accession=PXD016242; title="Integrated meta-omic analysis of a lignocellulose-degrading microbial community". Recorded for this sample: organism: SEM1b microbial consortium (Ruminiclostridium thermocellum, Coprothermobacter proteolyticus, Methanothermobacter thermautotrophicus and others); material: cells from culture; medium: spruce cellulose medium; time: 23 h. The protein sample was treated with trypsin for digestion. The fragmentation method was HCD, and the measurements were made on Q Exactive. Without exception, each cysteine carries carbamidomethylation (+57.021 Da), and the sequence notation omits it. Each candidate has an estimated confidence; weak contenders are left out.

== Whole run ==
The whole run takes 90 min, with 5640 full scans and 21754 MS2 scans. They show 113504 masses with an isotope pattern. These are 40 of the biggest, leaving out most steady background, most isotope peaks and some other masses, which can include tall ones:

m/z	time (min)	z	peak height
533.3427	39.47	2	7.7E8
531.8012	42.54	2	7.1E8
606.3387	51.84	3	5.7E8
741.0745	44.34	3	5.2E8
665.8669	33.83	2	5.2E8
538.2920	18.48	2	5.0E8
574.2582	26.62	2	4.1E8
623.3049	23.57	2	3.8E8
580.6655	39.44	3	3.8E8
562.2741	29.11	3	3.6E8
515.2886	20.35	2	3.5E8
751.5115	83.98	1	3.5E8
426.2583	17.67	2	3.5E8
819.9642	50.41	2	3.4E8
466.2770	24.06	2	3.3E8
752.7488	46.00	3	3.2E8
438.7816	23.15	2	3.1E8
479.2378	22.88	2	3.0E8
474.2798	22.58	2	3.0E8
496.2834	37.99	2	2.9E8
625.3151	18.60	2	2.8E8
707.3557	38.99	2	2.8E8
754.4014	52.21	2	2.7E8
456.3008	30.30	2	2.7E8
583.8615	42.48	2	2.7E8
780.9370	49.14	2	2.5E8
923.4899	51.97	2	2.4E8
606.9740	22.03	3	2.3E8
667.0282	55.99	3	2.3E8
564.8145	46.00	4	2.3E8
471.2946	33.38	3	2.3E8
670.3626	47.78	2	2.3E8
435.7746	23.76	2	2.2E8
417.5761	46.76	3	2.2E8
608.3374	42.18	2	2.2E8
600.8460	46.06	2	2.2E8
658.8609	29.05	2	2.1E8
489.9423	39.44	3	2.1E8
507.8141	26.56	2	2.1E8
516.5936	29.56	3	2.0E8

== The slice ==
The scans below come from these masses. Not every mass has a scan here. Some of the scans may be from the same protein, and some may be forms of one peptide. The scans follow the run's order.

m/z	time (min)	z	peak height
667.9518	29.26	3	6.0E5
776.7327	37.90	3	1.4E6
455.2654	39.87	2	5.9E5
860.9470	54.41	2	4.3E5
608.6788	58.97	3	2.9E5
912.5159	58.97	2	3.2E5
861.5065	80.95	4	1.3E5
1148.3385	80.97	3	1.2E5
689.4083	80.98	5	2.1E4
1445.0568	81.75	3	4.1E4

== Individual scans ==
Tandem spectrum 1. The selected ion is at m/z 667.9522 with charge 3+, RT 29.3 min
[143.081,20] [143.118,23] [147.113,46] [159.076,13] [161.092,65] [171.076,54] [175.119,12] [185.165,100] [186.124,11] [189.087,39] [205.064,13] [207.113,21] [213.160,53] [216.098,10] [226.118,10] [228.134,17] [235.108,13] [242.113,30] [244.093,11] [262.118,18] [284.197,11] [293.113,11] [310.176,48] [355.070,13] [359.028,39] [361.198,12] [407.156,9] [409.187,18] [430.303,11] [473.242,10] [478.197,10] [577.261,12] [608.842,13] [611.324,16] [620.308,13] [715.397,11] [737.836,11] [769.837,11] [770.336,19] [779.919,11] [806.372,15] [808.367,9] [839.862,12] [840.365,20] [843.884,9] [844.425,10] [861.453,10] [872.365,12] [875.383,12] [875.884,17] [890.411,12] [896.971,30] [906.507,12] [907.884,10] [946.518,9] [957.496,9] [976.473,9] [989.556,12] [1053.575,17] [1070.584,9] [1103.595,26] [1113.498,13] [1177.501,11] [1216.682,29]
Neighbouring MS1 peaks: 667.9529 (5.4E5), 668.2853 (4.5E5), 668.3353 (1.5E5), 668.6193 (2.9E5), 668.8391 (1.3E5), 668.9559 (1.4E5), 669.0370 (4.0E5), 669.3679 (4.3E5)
Proposed peptide: TSAGM[+15.9949]FDVSHM[+15.9949]GEFYYK
Estimated confidence: 0.99
From: Aminomethyltransferase (gcvT, B5Y9D5, Coprothermobacter proteolyticus)
Assigned peaks:
- y1, 147.113
- y2, 310.176
- y3, 473.242
- y4, 620.308
- y6, 806.372
- y9, 1177.501
- y12²⁺, 769.837
- b2, 189.087
- y9-CH4SO, 1113.498
- y12-CH4SO²⁺, 737.836
- b2-H2O, 171.076
- b3-H2O, 242.113
- a2, 161.092
- internal-SAG, 216.098
- y12²⁺+i, 770.336

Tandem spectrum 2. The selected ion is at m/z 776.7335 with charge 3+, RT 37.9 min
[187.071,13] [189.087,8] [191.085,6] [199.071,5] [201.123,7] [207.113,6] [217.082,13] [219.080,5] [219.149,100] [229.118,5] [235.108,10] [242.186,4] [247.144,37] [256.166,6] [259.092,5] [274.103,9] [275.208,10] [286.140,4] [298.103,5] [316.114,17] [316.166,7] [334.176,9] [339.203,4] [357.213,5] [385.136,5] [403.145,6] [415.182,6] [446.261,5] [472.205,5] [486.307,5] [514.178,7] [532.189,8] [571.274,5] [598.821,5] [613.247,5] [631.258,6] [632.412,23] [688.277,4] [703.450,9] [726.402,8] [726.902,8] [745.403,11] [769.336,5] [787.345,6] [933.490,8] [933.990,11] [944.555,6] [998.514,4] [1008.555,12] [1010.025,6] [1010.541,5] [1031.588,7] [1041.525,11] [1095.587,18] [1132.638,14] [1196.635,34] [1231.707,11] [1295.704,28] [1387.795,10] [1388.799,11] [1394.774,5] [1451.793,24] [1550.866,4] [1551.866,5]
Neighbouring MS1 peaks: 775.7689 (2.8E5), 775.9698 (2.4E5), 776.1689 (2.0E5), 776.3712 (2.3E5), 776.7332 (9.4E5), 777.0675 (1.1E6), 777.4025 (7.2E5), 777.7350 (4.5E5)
Proposed peptide: VFSEGEEVGVVTSGTM[+15.9949]APFLKK
Estimated confidence: 0.99
From: Aminomethyltransferase (gcvT, B5Y9D5, Coprothermobacter proteolyticus)
Assigned peaks:
- y2, 275.208
- y5, 632.412
- y6, 703.450
- y9, 1008.555
- y10, 1095.587
- y11, 1196.635
- y11²⁺, 598.821
- y12, 1295.704
- y13, 1394.774
- y14, 1451.793
- y14²⁺, 726.402
- y15, 1550.866
- y18²⁺, 933.490
- y20²⁺, 1041.525
- b2, 247.144
- b3, 334.176
- y9-CH4SO, 944.555
- y10-CH4SO, 1031.588
- y11-CH4SO, 1132.638
- y12-CH4SO, 1231.707
- y14-CH4SO, 1387.795
- b3-H2O, 316.166
- a2, 219.149
- internal-EG, 187.071
- internal-TS, 189.087
- internal-M[+15.9949]A-CO, 191.085
- internal-SE-H2O, 199.071
- internal-VT, 201.123
- internal-FS-CO, 207.113
- internal-SE, 217.082
- internal-M[+15.9949]A, 219.080
- internal-EV, 229.118
- internal-FS, 235.108
- internal-LK, 242.186
- internal-VGV, 256.166
- internal-EE, 259.092
- internal-SEG, 274.103
- internal-EVG, 286.140
- internal-EGE-H2O, 298.103
- internal-EGE, 316.114
- internal-GVVT, 357.213
- internal-SEGE, 403.145
- internal-GEEV, 415.182
- internal-PFLK, 486.307
- y14²⁺+i, 726.902
- y18²⁺+i, 933.990
- y14-CH4SO+i, 1388.799
- y15+i, 1551.866

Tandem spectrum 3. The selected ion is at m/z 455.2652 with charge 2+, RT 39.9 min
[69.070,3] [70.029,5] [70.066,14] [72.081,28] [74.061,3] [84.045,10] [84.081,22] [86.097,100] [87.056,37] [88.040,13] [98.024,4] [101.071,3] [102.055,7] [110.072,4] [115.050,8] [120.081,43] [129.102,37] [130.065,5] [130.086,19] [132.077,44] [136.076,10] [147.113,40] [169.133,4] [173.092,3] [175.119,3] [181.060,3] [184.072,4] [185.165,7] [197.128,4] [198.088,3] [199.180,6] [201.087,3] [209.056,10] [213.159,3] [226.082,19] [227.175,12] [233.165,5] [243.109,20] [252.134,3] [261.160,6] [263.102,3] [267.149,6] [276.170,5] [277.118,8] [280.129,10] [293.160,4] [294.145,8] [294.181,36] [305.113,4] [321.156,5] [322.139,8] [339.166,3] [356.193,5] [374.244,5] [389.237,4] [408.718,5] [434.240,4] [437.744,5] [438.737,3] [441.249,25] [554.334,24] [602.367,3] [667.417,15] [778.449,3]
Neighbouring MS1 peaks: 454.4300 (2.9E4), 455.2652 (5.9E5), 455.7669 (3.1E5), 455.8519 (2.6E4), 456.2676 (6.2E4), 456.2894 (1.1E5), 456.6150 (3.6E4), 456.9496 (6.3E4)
Proposed peptide: NQLLFFK
Estimated confidence: 0.99
From: Lysine--tRNA ligase (lysS, A3DJ85, Acetivibrio thermocellus)
Assigned peaks:
- y1, 147.113
- y2, 294.181
- y3, 441.249
- y4, 554.334
- y5, 667.417
- b2, 243.109
- b3, 356.193
- y1-H2O, 129.102
- y1-NH3, 130.086
- y2-H2O, 276.170
- y6-NH3, 778.449
- b2-NH3, 226.082
- b3-NH3, 339.166
- a1, 87.056
- internal-LL-CO, 199.180
- internal-LL, 227.175
- internal-LF-CO, 233.165
- internal-LF, 261.160
- internal-LLF, 374.244
- Imm-Q-NH3, 84.045
- Imm-K-NH3, 84.081
- Imm-L/I, 86.097
- Imm-Q, 101.071
- Imm-F, 120.081

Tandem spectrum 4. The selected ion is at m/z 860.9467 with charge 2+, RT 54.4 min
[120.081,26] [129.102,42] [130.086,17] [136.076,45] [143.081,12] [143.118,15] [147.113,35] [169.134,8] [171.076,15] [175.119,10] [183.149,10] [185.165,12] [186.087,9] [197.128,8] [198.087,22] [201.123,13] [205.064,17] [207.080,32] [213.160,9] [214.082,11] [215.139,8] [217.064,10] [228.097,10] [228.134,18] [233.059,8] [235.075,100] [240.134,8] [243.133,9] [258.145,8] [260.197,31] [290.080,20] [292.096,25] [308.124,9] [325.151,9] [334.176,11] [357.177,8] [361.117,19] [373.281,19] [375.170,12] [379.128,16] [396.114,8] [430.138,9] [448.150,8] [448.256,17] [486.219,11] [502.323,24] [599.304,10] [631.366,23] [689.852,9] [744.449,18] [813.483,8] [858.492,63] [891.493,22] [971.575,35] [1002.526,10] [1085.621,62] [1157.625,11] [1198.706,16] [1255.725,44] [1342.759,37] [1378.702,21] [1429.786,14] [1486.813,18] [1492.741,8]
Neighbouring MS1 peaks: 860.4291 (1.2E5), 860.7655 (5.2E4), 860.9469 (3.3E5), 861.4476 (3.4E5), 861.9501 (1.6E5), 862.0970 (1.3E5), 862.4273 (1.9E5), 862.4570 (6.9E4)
Proposed peptide: M[+15.9949]SGSSGLNINLEELLK
Estimated confidence: 0.99
From: Lysine--tRNA ligase (lysS, A3DJ85, Acetivibrio thermocellus)
Assigned peaks:
- y1, 147.113
- y2, 260.197
- y3, 373.281
- y4, 502.323
- y5, 631.366
- y6, 744.449
- y7, 858.492
- y8, 971.575
- y9, 1085.621
- y10, 1198.706
- y11, 1255.725
- y12, 1342.759
- y13, 1429.786
- y14, 1486.813
- b2, 235.075
- b3, 292.096
- b4, 379.128
- y1-H2O, 129.102
- y1-NH3, 130.086
- b2-CH4SO, 171.076
- b2-H2O, 217.064
- b3-CH4SO, 228.097
- b4-H2O, 361.117
- b5-H2O, 448.150
- a2, 207.080
- internal-LE-CO, 215.139
- internal-LN, 228.134
- internal-SGL-H2O, 240.134
- internal-LE, 243.133
- internal-SGL, 258.145
- internal-NLE, 357.177
- internal-NLEE, 486.219

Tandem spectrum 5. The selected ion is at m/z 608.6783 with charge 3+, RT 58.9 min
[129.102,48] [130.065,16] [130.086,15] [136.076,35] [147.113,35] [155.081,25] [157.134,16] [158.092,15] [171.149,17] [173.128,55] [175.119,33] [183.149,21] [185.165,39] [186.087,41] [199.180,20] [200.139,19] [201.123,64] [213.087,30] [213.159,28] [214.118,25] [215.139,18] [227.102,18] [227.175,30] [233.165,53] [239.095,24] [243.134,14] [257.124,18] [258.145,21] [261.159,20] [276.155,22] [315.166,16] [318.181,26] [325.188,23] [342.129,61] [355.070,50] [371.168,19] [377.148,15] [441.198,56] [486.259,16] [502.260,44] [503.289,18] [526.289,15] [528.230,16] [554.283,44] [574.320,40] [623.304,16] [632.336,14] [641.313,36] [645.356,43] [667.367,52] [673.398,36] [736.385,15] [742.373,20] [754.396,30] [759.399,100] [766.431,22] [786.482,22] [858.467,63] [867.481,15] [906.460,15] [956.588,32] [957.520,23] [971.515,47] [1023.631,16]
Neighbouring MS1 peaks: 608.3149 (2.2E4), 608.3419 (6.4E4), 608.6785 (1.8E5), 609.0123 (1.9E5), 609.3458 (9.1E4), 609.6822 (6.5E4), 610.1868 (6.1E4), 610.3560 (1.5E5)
Proposed peptide: LSPDEVLLVVNAANIEK
Estimated confidence: 0.99
From: Aminomethyltransferase (gcvT, B5Y9D5, Coprothermobacter proteolyticus)
Assigned peaks:
- y1, 147.113
- y2, 276.155
- y5, 574.320
- y6, 645.356
- y7, 759.399
- y8, 858.467
- b2, 201.123
- b6, 641.313
- b7, 754.396
- b8, 867.481
- y1-H2O, 129.102
- y1-NH3, 130.086
- y2-H2O, 258.145
- y4-NH3, 486.259
- y7-NH3, 742.373
- b6-H2O, 623.304
- b7-H2O, 736.385
- a2, 173.128
- internal-NAA, 257.124
- internal-PDE, 342.129
- internal-NAAN, 371.168
- internal-PDEV, 441.198
- internal-PDEVL, 554.283
- internal-PDEVLL, 667.367

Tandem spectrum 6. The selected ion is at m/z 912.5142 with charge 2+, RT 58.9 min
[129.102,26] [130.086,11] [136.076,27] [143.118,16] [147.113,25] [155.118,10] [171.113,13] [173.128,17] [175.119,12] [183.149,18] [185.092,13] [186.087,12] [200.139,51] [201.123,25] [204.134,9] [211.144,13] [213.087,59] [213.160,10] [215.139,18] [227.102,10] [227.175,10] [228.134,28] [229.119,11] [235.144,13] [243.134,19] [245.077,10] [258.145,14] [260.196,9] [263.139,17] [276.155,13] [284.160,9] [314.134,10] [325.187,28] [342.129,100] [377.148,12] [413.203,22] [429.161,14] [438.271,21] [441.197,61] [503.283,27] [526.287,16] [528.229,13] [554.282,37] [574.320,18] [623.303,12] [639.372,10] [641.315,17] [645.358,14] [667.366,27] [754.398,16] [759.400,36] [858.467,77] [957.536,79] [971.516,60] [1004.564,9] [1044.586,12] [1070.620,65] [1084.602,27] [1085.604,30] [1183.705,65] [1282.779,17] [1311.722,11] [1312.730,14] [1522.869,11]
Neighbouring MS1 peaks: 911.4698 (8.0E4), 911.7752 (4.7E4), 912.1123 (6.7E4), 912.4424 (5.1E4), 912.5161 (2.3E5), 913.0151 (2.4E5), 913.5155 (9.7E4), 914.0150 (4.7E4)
Same neutral mass as scan 5, at another charge and at about the same time. Shared peaks include scan 5's b6, b7, y1, y2, y5, y6, y7 and y8.
Proposed peptide: LSPDEVLLVVNAANIEK
Estimated confidence: 0.99
From: Aminomethyltransferase (gcvT, B5Y9D5, Coprothermobacter proteolyticus)
Assigned peaks:
- y1, 147.113
- y2, 276.155
- y4, 503.283
- y5, 574.320
- y6, 645.358
- y7, 759.400
- y8, 858.467
- y9, 957.536
- y10, 1070.620
- y11, 1183.705
- y12, 1282.779
- b2, 201.123
- b4, 413.203
- b6, 641.315
- b7, 754.398
- y1-H2O, 129.102
- y1-NH3, 130.086
- y2-H2O, 258.145
- b6-H2O, 623.303
- a2, 173.128
- internal-PDE, 342.129
- internal-SPDE, 429.161
- internal-PDEV, 441.197
- internal-PDEVL, 554.282
- internal-PDEVLL, 667.366

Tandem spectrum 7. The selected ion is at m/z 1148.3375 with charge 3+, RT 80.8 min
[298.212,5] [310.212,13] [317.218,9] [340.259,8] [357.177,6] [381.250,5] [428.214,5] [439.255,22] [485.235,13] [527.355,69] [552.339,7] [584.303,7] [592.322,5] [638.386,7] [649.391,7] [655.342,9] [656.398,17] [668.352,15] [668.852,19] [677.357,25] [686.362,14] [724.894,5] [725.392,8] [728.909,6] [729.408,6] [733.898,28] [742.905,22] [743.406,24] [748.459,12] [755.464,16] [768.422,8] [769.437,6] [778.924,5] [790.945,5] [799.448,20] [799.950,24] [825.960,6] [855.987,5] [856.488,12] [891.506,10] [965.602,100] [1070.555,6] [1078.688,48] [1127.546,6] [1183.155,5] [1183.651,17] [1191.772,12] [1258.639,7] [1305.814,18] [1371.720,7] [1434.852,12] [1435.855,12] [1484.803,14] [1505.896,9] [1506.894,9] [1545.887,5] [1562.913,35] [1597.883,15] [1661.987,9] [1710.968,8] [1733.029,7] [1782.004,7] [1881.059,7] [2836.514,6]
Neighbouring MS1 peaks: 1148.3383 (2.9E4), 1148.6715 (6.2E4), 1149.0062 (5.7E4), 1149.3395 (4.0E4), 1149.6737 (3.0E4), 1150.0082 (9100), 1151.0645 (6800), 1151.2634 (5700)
Proposed peptide: LLIGEDKGPM[+15.9949]LSTLILAVGAENILPIVEPLVAK
Estimated confidence: 0.99
From: Lysine--tRNA ligase (lysS, A3DJ85, Acetivibrio thermocellus)
Assigned peaks:
- y3, 317.218
- y5, 527.355
- y6, 656.398
- y7, 755.464
- y9, 965.602
- y10, 1078.688
- y11, 1191.772
- y12, 1305.814
- y13, 1434.852
- y14, 1505.896
- y15, 1562.913
- y16, 1661.987
- y17, 1733.029
- b3, 340.259
- b10, 1070.555
- b11²⁺, 592.322
- b13, 1371.720
- b13²⁺, 686.362
- b14, 1484.803
- b14²⁺, 742.905
- b15, 1597.883
- b15²⁺, 799.448
- b16, 1710.968
- b16²⁺, 855.987
- b17, 1782.004
- b17²⁺, 891.506
- b18, 1881.059
- b23²⁺, 1183.155
- y6-H2O, 638.386
- y15-NH3, 1545.887
- b13-H2O²⁺, 677.357
- b14-H2O²⁺, 733.898
- internal-ILA, 298.212
- internal-PIV, 310.212
- internal-ENI, 357.177
- internal-PLVA, 381.250
- internal-AENI, 428.214
- internal-PIVE, 439.255
- internal-PIVEPL, 649.391
- b14²⁺+i, 743.406
- b15²⁺+i, 799.950
- y13+i, 1435.855
- y14+i, 1506.894

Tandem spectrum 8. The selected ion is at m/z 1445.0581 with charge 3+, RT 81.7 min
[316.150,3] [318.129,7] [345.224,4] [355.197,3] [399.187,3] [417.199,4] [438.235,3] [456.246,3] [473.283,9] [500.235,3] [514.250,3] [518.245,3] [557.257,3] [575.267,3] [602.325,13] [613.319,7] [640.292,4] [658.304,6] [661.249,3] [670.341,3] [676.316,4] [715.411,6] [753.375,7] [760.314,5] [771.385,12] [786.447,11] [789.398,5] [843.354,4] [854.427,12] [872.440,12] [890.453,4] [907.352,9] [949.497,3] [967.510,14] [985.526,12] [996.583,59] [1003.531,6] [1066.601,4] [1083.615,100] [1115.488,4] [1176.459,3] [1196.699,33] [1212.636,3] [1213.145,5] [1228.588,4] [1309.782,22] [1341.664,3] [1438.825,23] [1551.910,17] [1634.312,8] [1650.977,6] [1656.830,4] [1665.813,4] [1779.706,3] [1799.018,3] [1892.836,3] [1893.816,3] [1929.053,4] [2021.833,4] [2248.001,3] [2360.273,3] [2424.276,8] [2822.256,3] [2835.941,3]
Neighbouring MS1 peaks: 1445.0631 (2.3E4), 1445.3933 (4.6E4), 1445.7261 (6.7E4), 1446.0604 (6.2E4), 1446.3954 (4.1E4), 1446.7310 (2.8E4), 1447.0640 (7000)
Proposed peptide: no confident match

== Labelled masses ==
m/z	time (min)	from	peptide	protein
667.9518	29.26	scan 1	TSAGM[+15.9949]FDVSHM[+15.9949]GEFYYK	gcvT
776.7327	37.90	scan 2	VFSEGEEVGVVTSGTM[+15.9949]APFLKK	gcvT
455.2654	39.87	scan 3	NQLLFFK	lysS
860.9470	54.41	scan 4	M[+15.9949]SGSSGLNINLEELLK	lysS
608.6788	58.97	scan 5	LSPDEVLLVVNAANIEK	gcvT
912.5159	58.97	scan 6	LSPDEVLLVVNAANIEK	gcvT
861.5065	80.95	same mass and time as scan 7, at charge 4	LLIGEDKGPM[+15.9949]LSTLILAVGAENILPIVEPLVAK	lysS
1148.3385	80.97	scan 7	LLIGEDKGPM[+15.9949]LSTLILAVGAENILPIVEPLVAK	lysS
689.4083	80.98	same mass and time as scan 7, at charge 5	LLIGEDKGPM[+15.9949]LSTLILAVGAENILPIVEPLVAK	lysS
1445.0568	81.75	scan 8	no label	-

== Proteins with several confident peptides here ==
- Scans 1, 2, 5 and 6: 3 peptides of Aminomethyltransferase (gcvT, B5Y9D5, Coprothermobacter proteolyticus). These scans cover residues 43-59, 102-118 and 297-318 of its 361 residues.
- Scans 3, 4 and 7: 3 peptides of Lysine--tRNA ligase (lysS, A3DJ85, Acetivibrio thermocellus). These scans cover residues 287-302, 486-492 and 497-529 of its 533 residues.